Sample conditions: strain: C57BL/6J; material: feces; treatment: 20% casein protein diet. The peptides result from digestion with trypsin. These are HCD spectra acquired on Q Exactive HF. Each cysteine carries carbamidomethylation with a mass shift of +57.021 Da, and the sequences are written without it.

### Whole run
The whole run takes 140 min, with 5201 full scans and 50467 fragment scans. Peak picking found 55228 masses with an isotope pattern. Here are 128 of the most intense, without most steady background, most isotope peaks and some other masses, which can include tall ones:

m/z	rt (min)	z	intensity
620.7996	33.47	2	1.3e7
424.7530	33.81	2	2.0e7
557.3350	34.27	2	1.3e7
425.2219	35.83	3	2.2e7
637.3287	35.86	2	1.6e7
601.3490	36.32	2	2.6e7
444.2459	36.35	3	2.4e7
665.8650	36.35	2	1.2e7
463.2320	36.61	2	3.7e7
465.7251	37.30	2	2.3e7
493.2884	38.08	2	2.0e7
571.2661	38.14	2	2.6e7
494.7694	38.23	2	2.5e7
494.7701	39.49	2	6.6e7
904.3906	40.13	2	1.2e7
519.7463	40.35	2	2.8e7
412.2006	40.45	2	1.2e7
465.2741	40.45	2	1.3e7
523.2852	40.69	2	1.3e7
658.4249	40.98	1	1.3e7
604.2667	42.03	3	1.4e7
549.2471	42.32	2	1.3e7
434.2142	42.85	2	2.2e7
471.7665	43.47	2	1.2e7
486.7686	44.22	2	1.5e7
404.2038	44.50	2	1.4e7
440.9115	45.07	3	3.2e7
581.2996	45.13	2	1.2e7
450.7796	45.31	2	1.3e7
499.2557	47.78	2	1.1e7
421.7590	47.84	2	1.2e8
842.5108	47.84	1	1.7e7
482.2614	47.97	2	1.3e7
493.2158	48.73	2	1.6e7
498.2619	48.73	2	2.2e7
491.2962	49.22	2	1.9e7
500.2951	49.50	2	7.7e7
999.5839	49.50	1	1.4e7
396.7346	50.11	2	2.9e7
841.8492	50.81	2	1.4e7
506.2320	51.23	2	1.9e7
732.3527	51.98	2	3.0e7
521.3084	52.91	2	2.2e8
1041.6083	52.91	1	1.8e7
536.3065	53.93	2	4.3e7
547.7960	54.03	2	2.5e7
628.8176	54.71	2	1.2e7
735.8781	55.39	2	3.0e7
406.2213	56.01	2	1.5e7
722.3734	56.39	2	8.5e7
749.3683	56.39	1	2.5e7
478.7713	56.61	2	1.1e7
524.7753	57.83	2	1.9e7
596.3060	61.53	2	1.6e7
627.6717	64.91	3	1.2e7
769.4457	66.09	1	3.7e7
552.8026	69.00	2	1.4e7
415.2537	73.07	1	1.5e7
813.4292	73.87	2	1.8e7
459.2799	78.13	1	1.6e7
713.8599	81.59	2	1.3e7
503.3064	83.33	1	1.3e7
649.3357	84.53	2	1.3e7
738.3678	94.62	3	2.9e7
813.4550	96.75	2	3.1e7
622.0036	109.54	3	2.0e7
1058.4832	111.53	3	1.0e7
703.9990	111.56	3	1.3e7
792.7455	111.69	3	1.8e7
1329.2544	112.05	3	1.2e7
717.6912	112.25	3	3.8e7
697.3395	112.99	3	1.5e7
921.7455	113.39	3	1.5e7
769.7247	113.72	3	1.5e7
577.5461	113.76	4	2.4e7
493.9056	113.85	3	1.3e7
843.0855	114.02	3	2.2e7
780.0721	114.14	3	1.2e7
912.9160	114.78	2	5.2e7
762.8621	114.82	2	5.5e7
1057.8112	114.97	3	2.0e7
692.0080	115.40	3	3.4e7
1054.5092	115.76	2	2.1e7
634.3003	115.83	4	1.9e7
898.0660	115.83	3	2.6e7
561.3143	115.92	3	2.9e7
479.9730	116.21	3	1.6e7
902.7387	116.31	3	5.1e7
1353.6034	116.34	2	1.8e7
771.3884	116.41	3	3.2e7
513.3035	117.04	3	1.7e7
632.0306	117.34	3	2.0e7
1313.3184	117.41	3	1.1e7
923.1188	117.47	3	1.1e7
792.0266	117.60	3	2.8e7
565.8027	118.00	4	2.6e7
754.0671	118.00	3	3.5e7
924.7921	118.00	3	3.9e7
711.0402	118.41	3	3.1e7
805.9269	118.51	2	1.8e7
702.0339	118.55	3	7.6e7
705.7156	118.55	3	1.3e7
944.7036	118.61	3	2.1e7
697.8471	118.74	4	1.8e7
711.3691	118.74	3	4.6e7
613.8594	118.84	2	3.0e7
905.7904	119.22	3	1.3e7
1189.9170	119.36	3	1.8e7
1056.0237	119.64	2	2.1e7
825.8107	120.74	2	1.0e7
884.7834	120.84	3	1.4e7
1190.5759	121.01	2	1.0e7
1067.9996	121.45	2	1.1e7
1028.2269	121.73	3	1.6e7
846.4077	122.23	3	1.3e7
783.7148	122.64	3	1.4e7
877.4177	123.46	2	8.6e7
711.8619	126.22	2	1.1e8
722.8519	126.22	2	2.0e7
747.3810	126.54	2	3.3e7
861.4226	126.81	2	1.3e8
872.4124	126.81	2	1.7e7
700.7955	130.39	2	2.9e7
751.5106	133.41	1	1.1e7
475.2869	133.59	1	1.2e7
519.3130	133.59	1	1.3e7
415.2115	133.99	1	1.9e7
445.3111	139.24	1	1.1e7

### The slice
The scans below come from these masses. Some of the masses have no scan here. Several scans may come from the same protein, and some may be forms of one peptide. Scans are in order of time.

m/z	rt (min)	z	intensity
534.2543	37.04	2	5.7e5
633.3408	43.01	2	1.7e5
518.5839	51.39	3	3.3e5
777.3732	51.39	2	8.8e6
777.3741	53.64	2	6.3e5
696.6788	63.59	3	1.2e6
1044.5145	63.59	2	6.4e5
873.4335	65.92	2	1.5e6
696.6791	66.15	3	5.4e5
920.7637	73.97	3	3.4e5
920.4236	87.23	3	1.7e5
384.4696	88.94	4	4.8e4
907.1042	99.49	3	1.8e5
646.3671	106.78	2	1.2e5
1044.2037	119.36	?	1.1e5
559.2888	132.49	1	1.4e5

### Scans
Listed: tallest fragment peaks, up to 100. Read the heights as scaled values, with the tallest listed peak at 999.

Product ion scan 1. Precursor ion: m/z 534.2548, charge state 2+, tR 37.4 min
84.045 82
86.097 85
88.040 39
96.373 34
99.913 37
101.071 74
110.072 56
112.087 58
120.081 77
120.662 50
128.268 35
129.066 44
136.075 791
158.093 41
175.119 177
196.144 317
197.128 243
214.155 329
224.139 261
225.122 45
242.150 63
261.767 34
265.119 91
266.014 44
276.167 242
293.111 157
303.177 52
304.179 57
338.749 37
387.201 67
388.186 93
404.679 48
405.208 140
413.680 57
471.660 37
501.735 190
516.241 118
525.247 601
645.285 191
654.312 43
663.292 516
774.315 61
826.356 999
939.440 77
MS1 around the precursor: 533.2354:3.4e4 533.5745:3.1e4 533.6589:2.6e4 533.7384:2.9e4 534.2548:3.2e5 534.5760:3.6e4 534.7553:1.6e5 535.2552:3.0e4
Marked peaks: imm(E-H2O) at 84.045, imm(L/I) at 86.097, a1 at 101.071, imm(R-NH3) at 112.087, imm(Y) at 136.075, y1-NH3 at 158.093, y1 at 175.119, a2 at 214.155, b2-H2O at 224.139, b2-NH3 at 225.122, b2 at 242.150, internal YE-CO at 265.119, y2 at 276.167, internal YE at 293.111, b3-H2O at 387.201, b3-NH3 at 388.186, y6-H2O²⁺ at 404.679, b3 at 405.208, y6²⁺ at 413.680, b4-H2O at 516.241, p-H2O²⁺ at 525.247, b5-H2O at 645.285, b5 at 663.292, y6 at 826.356, y7 at 939.440
Best hit: QLYEEETR (confidence 99%)
Protein: Keratin, type II cuticular 87 (Krt87, Q6IMF0, Mus musculus) (or a close relative)

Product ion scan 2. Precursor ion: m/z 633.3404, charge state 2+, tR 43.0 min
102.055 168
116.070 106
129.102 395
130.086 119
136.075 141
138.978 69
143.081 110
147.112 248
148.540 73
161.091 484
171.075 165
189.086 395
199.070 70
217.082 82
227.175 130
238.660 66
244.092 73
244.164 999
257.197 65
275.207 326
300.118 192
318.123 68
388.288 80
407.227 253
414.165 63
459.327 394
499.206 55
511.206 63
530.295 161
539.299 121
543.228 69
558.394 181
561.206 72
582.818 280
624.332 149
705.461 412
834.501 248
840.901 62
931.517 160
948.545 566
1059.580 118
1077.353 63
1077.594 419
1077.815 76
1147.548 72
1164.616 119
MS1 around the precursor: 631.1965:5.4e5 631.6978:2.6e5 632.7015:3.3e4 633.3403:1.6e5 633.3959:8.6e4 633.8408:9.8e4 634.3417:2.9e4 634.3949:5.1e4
Marked peaks: imm(E) at 102.055, y1-H2O at 129.102, y1-NH3 at 130.086, y1 at 147.112, a2 at 161.091, b2-H2O at 171.075, b2 at 189.086, internal SE-H2O at 199.070, internal SE at 217.082, internal EN at 244.092, y2-H2O at 257.197, y2 at 275.207, b3-H2O at 300.118, b3 at 318.123, y3 at 388.288, b4-H2O at 414.165, y4 at 459.327, y9-H2O²⁺ at 530.295, y9²⁺ at 539.299, y5 at 558.394, b5 at 561.206, y10²⁺ at 582.818, p-H2O²⁺ at 624.332, y6 at 705.461, y7 at 834.501, y8-NH3 at 931.517, y8 at 948.545, y9-H2O at 1059.580, y9 at 1077.594, y10 at 1164.616
Best hit: TSENEFVALKK (confidence 99%)
Protein: Keratin, type II cuticular 87 (Krt87, Q6IMF0, Mus musculus) (or a close relative)

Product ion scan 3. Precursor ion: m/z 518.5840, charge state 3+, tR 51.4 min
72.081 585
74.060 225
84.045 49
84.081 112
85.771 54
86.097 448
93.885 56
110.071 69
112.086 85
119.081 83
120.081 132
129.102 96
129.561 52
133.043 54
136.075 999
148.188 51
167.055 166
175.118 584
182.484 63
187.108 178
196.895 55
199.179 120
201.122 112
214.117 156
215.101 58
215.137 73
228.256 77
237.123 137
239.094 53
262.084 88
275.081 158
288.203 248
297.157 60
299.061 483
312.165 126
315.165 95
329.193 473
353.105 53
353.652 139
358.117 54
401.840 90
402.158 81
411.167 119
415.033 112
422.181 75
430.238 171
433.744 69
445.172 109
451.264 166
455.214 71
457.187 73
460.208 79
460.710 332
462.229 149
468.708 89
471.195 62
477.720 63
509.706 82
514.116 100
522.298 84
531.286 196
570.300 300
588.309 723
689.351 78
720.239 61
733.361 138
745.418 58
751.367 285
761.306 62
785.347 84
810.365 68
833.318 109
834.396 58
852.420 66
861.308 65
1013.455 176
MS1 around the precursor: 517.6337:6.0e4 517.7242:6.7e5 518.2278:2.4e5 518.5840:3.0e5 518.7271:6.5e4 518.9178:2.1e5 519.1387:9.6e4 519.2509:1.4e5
Marked peaks: imm(V) at 72.081, imm(T) at 74.060, imm(L/I) at 86.097, imm(R-NH3) at 112.086, imm(C(cam)) at 133.043, imm(Y) at 136.075, y1 at 175.118, internal VT at 201.122, b3 at 214.117, internal LT at 215.137, internal TC at 262.084, internal CGG at 275.081, b4-H2O at 297.157, y3-NH3 at 312.165, b4 at 315.165, y3 at 329.193, y4 at 430.238, b5-H2O at 457.187, y5 at 531.286, y6-H2O at 570.300, y6 at 588.309, y7-H2O at 733.361, y7 at 751.367, b9-H2O at 785.347, y8-H2O at 834.396, y8 at 852.420
Best hit: GGVTCGGLTYGTTPGR (confidence 99%)
Protein: Keratin, type II cuticular 87 (Krt87, Q6IMF0, Mus musculus) (or a close relative)

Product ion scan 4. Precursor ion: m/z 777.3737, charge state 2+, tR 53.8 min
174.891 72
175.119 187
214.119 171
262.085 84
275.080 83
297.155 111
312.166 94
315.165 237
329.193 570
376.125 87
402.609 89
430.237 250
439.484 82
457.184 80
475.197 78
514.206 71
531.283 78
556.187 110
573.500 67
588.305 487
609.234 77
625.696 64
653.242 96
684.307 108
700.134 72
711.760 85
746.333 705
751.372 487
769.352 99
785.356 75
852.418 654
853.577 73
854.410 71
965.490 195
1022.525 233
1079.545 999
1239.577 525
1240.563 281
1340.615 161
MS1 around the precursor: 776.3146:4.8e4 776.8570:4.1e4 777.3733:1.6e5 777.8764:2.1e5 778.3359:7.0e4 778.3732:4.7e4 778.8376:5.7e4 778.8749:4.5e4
The same neutral mass as scan 3, at another charge, but 2 min later. The peaks in common include scan 3's b4, y1, y3, y4, y5, y6, y7 and y8.
Marked peaks: y1 at 175.119, b3 at 214.119, internal TC at 262.085, internal CGG at 275.080, b4-H2O at 297.155, y3-NH3 at 312.166, b4 at 315.165, y3 at 329.193, internal TCGG at 376.125, y4 at 430.237, b5-H2O at 457.184, b5 at 475.197, b6-H2O at 514.206, y5 at 531.283, y6 at 588.305, b8-H2O at 684.307, y7 at 751.372, b9-H2O at 785.356, y8 at 852.418, y9 at 965.490, y10 at 1022.525, y11 at 1079.545, y12 at 1239.577, y13 at 1340.615
Best hit: GGVTCGGLTYGTTPGR (confidence 99%)
Protein: Keratin, type II cuticular 87 (Krt87, Q6IMF0, Mus musculus) (or a close relative)

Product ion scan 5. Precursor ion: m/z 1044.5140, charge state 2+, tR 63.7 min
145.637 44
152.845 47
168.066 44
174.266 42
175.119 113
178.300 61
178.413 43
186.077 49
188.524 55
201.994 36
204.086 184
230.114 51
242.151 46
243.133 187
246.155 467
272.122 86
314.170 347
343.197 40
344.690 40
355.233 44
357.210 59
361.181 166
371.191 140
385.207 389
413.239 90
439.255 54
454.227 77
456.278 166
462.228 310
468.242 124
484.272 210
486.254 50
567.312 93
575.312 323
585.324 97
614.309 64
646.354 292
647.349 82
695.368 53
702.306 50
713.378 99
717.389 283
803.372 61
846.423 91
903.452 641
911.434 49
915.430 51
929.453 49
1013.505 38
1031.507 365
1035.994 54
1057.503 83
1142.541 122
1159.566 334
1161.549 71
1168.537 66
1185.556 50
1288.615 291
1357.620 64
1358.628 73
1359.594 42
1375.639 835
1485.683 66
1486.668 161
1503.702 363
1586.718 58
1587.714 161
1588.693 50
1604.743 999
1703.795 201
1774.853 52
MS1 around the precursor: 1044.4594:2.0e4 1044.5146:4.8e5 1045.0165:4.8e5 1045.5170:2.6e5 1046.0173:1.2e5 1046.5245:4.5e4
Marked peaks: y1 at 175.119, internal TQ at 230.114, internal AAV at 242.151, b2 at 243.133, y2 at 246.155, internal EAA at 272.122, b3 at 314.170, internal AAVT at 343.197, a4 at 357.210, y3 at 361.181, internal EAAV at 371.191, b4 at 385.207, a5 at 456.278, y4 at 462.228, b5 at 484.272, b6-H2O at 567.312, y5 at 575.312, b6 at 585.324, y6 at 646.354, b7-H2O at 695.368, b7 at 713.378, y7 at 717.389, y8 at 846.423, y9 at 903.452, b9-H2O at 911.434, b9 at 929.453, y10-H2O at 1013.505, y10 at 1031.507, p-NH3²⁺ at 1035.994, b10 at 1057.503, y11-NH3 at 1142.541, y11 at 1159.566, b11-NH3 at 1168.537, b11 at 1185.556, y12 at 1288.615, y13-H2O at 1357.620, y13-NH3 at 1358.628, y13 at 1375.639, y14-H2O at 1485.683, y14-NH3 at 1486.668, y14 at 1503.702, y15-H2O at 1586.718, y15-NH3 at 1587.714, y15 at 1604.743, y16 at 1703.795, y17 at 1774.853
Best hit: LEAAVTQSEQQGEAALTDAR (confidence 99%)
Protein: Keratin, type II cuticular 87 (Krt87, Q6IMF0, Mus musculus) (or a close relative)

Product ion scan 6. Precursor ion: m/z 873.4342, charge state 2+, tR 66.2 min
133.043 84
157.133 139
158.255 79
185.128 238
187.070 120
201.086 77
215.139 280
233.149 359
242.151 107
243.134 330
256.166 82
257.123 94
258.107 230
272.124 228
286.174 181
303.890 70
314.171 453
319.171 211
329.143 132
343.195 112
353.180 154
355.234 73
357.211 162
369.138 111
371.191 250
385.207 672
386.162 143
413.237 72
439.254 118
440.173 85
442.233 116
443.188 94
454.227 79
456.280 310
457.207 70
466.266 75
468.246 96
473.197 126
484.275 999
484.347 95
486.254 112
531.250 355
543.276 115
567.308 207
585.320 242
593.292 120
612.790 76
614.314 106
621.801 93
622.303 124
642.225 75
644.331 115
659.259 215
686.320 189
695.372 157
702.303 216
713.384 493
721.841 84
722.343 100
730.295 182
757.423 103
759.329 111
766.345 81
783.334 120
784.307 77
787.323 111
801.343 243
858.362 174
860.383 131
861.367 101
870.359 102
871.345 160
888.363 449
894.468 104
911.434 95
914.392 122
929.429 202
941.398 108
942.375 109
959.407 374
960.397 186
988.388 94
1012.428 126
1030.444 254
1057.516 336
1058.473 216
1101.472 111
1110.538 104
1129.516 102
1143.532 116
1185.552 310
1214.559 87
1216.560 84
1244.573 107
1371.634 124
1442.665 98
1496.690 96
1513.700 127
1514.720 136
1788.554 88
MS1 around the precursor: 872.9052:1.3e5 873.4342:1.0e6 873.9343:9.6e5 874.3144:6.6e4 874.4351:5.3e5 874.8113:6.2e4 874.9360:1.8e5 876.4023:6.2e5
Relative to scan 5, this peptide measures about 342.16 Da lighter. The peaks in common include that scan's b2, b3, b4, b5, b6, b7, b10 and b11. Shifted by that mass: scan 5's y5 to 233.149 (y2 here).
Marked peaks: a2 at 215.139, y2 at 233.149, internal AAV at 242.151, b2 at 243.134, internal AAL at 256.166, internal GEA at 258.107, internal EAA at 272.124, a3 at 286.174, b3 at 314.171, internal GEAA at 329.143, internal AAVT at 343.195, y4-H2O at 357.211, internal EAAV at 371.191, b4 at 385.207, internal EQQG at 443.188, a5 at 456.280, b5-H2O at 466.266, internal QSEQ at 473.197, b5 at 484.275, y5-H2O at 486.254, y6-H2O at 543.276, b6-H2O at 567.308, b6 at 585.320, b7-H2O at 695.372, b7 at 713.384, b9-H2O at 911.434, y9-NH3 at 929.429, b10 at 1057.516, y11-H2O at 1143.532, b11 at 1185.552, y12-H2O at 1244.573, b13 at 1371.634, b14 at 1442.665, b15-NH3 at 1496.690, b15 at 1513.700
Best hit: LEAAVTQSEQQGEAALT (confidence 99%)
Protein: Keratin, type II cuticular 87 (Krt87, Q6IMF0, Mus musculus) (or a close relative)

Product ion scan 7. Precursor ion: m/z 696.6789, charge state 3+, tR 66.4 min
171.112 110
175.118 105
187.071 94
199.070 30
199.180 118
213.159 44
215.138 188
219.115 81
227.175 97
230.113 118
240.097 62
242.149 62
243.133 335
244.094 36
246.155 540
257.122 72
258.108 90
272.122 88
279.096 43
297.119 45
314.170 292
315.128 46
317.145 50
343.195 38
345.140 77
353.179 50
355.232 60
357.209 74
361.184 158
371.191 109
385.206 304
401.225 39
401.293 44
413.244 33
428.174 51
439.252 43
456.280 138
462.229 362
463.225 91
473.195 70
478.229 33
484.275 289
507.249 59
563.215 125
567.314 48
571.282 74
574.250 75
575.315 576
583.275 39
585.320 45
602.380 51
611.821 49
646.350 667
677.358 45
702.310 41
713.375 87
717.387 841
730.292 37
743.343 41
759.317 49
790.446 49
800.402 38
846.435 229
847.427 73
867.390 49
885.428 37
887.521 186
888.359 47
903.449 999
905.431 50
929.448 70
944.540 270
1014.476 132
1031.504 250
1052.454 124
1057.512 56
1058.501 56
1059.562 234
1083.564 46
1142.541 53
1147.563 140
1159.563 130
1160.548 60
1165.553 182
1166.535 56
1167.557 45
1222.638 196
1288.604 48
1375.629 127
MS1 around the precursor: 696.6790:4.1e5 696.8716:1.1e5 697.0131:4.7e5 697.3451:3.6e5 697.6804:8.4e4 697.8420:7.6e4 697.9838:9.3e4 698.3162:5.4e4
The same neutral mass as scan 5, at another charge, but 3 min later. Shared peaks include that scan's y6, y7, y8, y9, y10, y11, y12 and y13.
Marked peaks: internal AV at 171.112, y1 at 175.118, internal GE at 187.071, a2 at 215.138, internal TQ at 230.113, internal EQ-H2O at 240.097, internal AAV at 242.149, b2 at 243.133, y2 at 246.155, internal QQ at 257.122, internal EQ at 258.108, internal EAA at 272.122, internal QGE-H2O at 297.119, b3 at 314.170, internal QGE at 315.128, internal TQS at 317.145, internal AAVT at 343.195, internal QSE at 345.140, a4 at 357.209, y3 at 361.184, internal EAAV at 371.191, b4 at 385.206, a5 at 456.280, y4 at 462.229, internal QSEQ at 473.195, b5 at 484.275, y10-H2O²⁺ at 507.249, b6-H2O at 567.314, y11-H2O²⁺ at 571.282, y5 at 575.315, b6 at 585.320, y6 at 646.350, b7 at 713.375, y7 at 717.387, y14-H2O²⁺ at 743.343, b8 at 800.402, y8 at 846.435, y9-H2O at 885.428, y9 at 903.449, b9 at 929.448, y10-NH3 at 1014.476, y10 at 1031.504, b10 at 1057.512, y11-NH3 at 1142.541, y11 at 1159.563, b11-H2O at 1167.557, y12 at 1288.604, y13 at 1375.629
Best hit: LEAAVTQSEQQGEAALTDAR (confidence 99%)
Protein: Keratin, type II cuticular 87 (Krt87, Q6IMF0, Mus musculus) (or a close relative)

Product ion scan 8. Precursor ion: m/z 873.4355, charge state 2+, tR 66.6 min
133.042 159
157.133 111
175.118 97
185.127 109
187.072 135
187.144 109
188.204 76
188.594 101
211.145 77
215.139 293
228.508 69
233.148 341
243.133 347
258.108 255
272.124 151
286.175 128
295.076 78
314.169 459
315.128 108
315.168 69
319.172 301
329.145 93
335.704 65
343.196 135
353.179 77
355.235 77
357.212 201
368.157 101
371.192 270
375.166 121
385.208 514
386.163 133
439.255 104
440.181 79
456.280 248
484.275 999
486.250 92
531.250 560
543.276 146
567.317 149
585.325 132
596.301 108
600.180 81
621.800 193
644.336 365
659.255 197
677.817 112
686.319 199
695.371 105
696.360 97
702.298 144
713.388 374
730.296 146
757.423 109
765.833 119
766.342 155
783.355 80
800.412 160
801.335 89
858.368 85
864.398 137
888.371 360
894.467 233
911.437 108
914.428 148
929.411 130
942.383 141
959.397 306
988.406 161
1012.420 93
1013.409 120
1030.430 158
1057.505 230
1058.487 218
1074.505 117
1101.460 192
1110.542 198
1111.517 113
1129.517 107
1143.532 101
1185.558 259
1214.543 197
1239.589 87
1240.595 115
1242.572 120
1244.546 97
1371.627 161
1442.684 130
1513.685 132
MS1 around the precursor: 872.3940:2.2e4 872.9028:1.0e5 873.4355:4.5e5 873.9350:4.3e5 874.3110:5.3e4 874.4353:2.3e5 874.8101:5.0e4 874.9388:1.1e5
Same precursor as scan 6 and at about the same time. Recurring here: that scan's b6, b7, b10, b11, b13, b14, b15 and y2.
Marked peaks: a2 at 215.139, y2 at 233.148, b2 at 243.133, internal GEA at 258.108, internal EAA at 272.124, a3 at 286.175, b3 at 314.169, internal QGE at 315.128, internal GEAA at 329.145, internal AAVT at 343.196, y4-H2O at 357.212, internal EQQ-H2O at 368.157, internal EAAV at 371.192, b4 at 385.208, internal EQQ at 386.163, a5 at 456.280, b5 at 484.275, y5-H2O at 486.250, y6-H2O at 543.276, b6-H2O at 567.317, b6 at 585.325, b7-H2O at 695.371, b7-NH3 at 696.360, b7 at 713.388, b8 at 800.412, b9-H2O at 911.437, y9-NH3 at 929.411, b10 at 1057.505, y11-H2O at 1143.532, b11 at 1185.558, b12 at 1242.572, b13 at 1371.627, b14 at 1442.684, b15 at 1513.685
Best hit: LEAAVTQSEQQGEAALT (confidence 99%)
Protein: Keratin, type II cuticular 87 (Krt87, Q6IMF0, Mus musculus) (or a close relative)

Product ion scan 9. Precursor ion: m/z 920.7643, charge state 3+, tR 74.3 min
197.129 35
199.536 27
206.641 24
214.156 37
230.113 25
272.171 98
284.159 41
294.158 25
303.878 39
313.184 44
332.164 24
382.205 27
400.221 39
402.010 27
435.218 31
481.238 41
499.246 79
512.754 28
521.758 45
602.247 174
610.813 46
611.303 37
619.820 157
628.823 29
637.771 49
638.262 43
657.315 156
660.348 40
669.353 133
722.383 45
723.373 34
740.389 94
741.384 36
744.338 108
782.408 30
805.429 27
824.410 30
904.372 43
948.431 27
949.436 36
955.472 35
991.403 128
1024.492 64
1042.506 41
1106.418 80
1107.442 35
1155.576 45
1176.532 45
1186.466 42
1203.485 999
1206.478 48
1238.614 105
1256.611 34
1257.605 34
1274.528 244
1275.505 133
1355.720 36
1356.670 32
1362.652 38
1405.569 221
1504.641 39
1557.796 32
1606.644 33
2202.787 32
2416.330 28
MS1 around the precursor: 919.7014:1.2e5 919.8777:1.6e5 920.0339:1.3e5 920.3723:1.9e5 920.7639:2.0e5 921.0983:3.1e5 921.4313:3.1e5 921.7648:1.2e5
Marked peaks: a2 at 214.156, y2 at 272.171, internal PSV at 284.159, b3 at 313.184, internal TVM at 332.164, b4-H2O at 382.205, b4 at 400.221, internal PSVTGG at 499.246, y10²⁺ at 602.247, y11²⁺ at 637.771, y5 at 657.315, b8-H2O at 722.383, b8-NH3 at 723.373, b8 at 740.389, y6 at 744.338, b9-NH3 at 824.410, y7 at 904.372, b11 at 955.472, y8 at 991.403, b12-H2O at 1024.492, b12 at 1042.506, y9 at 1106.418, y10-NH3 at 1186.466, y10 at 1203.485, b14-H2O at 1238.614, y11 at 1274.528, b15 at 1355.720, y12 at 1405.569, y13 at 1504.641, b17 at 1557.796
Best hit: QIASGPSVTGGSITVMAPDSCSPCQPR (confidence 99%)
Protein: Keratin, type II cuticular 87 (Krt87, Q6IMF0, Mus musculus) (or a close relative)

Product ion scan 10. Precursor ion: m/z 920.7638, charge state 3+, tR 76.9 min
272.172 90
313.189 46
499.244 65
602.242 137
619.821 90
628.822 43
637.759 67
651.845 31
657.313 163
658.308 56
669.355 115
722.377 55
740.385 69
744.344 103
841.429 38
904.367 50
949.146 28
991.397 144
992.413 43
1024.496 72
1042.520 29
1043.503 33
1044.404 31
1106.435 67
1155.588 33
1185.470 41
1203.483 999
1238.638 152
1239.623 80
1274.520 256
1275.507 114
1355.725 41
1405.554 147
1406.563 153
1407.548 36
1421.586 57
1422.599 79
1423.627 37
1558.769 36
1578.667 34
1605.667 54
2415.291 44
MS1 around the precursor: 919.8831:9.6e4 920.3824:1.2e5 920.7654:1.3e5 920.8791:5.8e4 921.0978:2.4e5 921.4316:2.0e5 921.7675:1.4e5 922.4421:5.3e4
The same precursor as scan 9, but 3 min later. Shared peaks include that scan's y7, y8, y9, y10, y10²⁺, y11, y11²⁺ and y12.
Marked peaks: y2 at 272.172, b3 at 313.189, y10²⁺ at 602.242, y11²⁺ at 637.759, y5 at 657.313, b8-H2O at 722.377, b8 at 740.385, y6 at 744.344, b9 at 841.429, y7 at 904.367, y8 at 991.397, b12-H2O at 1024.496, b12 at 1042.520, y9 at 1106.435, b13 at 1155.588, y10-H2O at 1185.470, y10 at 1203.483, b14-H2O at 1238.638, b14-NH3 at 1239.623, y11 at 1274.520, b15 at 1355.725, y12 at 1405.554, y12 isotope at 1406.563, y14 at 1605.667
Best hit: QIASGPSVTGGSITVMAPDSCSPCQPR (confidence 99%)
Protein: Keratin, type II cuticular 87 (Krt87, Q6IMF0, Mus musculus) (or a close relative)

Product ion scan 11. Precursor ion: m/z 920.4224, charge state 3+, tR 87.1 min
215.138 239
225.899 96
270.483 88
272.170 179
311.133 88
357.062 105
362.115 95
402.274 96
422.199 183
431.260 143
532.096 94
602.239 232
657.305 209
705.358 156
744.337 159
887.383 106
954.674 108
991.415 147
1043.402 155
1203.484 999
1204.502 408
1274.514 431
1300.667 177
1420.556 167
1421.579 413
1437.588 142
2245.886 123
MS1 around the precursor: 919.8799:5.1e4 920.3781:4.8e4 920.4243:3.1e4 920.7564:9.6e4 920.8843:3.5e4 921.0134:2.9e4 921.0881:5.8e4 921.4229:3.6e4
Against scan 10, this peptide measures about 1.02 Da lighter. Recurring here: that scan's y2, y5, y6, y8, y10, y10²⁺ and y11.
Marked peaks: internal IT at 215.138, y2 at 272.170, b5-H2O at 422.199, y10²⁺ at 602.239, y5 at 657.305, b8-H2O at 705.358, y6 at 744.337, y8 at 991.415, y10 at 1203.484, y11 at 1274.514, y12 at 1421.579
Best hit: [Gln->pyro-Glu]-QIASGPSVTGGSITVM[Oxidation]APDSCSPCQPR (confidence 90%)
Protein: Keratin, type II cuticular 87 (Krt87, Q6IMF0, Mus musculus) (or a close relative)

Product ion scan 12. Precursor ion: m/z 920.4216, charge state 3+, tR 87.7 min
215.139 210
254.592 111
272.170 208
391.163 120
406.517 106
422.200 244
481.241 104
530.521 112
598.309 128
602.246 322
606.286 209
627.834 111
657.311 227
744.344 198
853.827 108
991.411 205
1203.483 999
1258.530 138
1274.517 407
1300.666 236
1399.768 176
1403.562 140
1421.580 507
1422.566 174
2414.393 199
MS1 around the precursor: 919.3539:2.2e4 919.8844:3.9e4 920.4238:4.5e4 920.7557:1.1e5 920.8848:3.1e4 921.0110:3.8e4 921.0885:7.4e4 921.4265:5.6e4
Same precursor as scan 11. Shared peaks include that scan's y2, y5, y6, y8, y10, y10²⁺ and y11.
Marked peaks: internal IT at 215.139, y2 at 272.170, b5-H2O at 422.200, y10²⁺ at 602.246, b7-H2O at 606.286, y5 at 657.311, y6 at 744.344, y8 at 991.411, y10 at 1203.483, y11 at 1274.517
Best hit: [Gln->pyro-Glu]-QIASGPSVTGGSITVM[Oxidation]APDSCSPCQPR (confidence 90%)
Protein: Keratin, type II cuticular 87 (Krt87, Q6IMF0, Mus musculus) (or a close relative)

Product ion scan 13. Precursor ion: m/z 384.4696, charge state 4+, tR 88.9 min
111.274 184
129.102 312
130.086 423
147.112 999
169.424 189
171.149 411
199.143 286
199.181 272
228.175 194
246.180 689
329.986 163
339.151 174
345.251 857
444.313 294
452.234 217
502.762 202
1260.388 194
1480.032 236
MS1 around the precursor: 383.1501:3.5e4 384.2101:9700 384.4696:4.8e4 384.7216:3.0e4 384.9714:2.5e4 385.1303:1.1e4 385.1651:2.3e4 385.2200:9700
Marked peaks: y1-H2O at 129.102, y1-NH3 at 130.086, y1 at 147.112, internal VV-CO at 171.149, internal VV at 199.143, a2 at 199.181, y2 at 246.180, y3 at 345.251, y4 at 444.313, b8²⁺ at 452.234, b9²⁺ at 502.762
Best hit: LLHSHISDTSVVVK (confidence 90%)
Protein: Keratin, type II cuticular 87 (Krt87, Q6IMF0, Mus musculus) (or a close relative)

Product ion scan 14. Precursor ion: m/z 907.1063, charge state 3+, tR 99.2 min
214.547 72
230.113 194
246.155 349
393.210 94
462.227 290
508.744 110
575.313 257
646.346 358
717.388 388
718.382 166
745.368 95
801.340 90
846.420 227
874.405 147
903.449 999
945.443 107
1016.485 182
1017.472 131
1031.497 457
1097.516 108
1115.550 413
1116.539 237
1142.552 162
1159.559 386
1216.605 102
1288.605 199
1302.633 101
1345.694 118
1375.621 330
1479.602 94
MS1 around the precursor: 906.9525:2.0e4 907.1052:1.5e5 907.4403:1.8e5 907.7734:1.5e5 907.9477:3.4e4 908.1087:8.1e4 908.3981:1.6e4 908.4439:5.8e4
Relative to scan 7, the neutral mass is about 631.28 Da heavier. Shared peaks include scan 7's y6, y7, y8, y9, y10, y11, y12 and y13. Shifted by that mass: that scan's b2 to 874.405 (b7 here), b3 to 945.443 (b8 here), b4 to 1016.485 (b9 here), b5 to 1115.550 (b10 here), b6 to 1216.605 (b11 here).
Marked peaks: internal TQ at 230.113, y2 at 246.155, y4 at 462.227, b9²⁺ at 508.744, y5 at 575.313, y6 at 646.346, y7 at 717.388, b6 at 745.368, y8 at 846.420, b7 at 874.405, y9 at 903.449, b8 at 945.443, b9 at 1016.485, y10 at 1031.497, b10 at 1115.550, y11-NH3 at 1142.552, y11 at 1159.559, b11 at 1216.605, y12 at 1288.605, y13 at 1375.621
Best hit: CQNTKLEAAVTQSEQQGEAALTDAR (confidence 99%)
Protein: Keratin, type II cuticular 87 (Krt87, Q6IMF0, Mus musculus) (or a close relative)

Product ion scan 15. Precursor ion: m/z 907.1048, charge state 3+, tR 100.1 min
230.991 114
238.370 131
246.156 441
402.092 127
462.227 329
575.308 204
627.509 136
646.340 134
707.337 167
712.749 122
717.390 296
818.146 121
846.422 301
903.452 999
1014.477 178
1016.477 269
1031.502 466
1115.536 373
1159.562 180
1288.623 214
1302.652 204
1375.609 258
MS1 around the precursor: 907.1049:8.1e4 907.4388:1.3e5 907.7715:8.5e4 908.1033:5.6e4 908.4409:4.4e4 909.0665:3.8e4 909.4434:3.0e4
The same precursor as scan 14. The peaks in common include that scan's y6, y7, y8, y9, y10, y11, y12 and y13.
Marked peaks: y2 at 246.156, y4 at 462.227, y5 at 575.308, y6 at 646.340, b13-H2O²⁺ at 707.337, y7 at 717.390, y8 at 846.422, y9 at 903.452, y10-NH3 at 1014.477, b9 at 1016.477, y10 at 1031.502, b10 at 1115.536, y11 at 1159.562, y12 at 1288.623, y13 at 1375.609
Best hit: CQNTKLEAAVTQSEQQGEAALTDAR (confidence 99%)
Protein: Keratin, type II cuticular 87 (Krt87, Q6IMF0, Mus musculus) (or a close relative)

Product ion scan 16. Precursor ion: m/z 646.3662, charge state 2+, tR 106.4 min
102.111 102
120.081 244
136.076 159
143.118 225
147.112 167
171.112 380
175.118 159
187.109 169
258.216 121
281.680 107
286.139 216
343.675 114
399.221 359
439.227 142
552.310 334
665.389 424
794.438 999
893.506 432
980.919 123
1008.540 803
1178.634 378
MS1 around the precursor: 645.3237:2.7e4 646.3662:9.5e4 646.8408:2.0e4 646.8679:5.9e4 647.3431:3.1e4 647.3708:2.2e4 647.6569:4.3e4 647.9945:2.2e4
Marked peaks: imm(Y) at 136.076, a2 at 143.118, b2 at 171.112, y1 at 175.118, internal GLD at 286.139, b4 at 399.221, y3 at 439.227, y4 at 552.310, y5 at 665.389, y6 at 794.438, y7 at 893.506, y8 at 1008.540, y10 at 1178.634
Best hit: LGLDVEIITYR (confidence 99%)
Protein: Keratin, type II cuticular 87 (Krt87, Q6IMF0, Mus musculus) (or a close relative)

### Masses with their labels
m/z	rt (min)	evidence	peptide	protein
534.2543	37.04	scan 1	QLYEEETR	Krt87 (or a close relative)
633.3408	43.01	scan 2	TSENEFVALKK	Krt87 (or a close relative)
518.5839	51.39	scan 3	GGVTCGGLTYGTTPGR	Krt87 (or a close relative)
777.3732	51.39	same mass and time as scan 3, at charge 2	GGVTCGGLTYGTTPGR	Krt87 (or a close relative)
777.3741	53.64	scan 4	GGVTCGGLTYGTTPGR	Krt87 (or a close relative)
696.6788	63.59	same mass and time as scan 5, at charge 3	LEAAVTQSEQQGEAALTDAR	Krt87 (or a close relative)
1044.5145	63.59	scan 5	LEAAVTQSEQQGEAALTDAR	Krt87 (or a close relative)
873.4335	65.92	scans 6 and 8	LEAAVTQSEQQGEAALT	Krt87 (or a close relative)
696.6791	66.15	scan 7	LEAAVTQSEQQGEAALTDAR	Krt87 (or a close relative)
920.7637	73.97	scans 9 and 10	QIASGPSVTGGSITVMAPDSCSPCQPR	Krt87 (or a close relative)
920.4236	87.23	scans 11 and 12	[Gln->pyro-Glu]-QIASGPSVTGGSITVM[Oxidation]APDSCSPCQPR	Krt87 (or a close relative)
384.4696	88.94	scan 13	LLHSHISDTSVVVK	Krt87 (or a close relative)
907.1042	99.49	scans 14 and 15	CQNTKLEAAVTQSEQQGEAALTDAR	Krt87 (or a close relative)
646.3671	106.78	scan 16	LGLDVEIITYR	Krt87 (or a close relative)
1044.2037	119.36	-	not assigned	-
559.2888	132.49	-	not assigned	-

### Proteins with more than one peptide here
- Scans 1, 2, 3, 4, 5, 6, 7, 8, 9, 10, 11, 12, 13, 14, 15 and 16: 9 peptides of Keratin, type II cuticular 87 (Krt87, Q6IMF0, Mus musculus). These scans cover residues 208-218, 246-267, 346-370, 402-412 and 438-480 of its 495 residues. 1 of the peptides could also come from a close relative.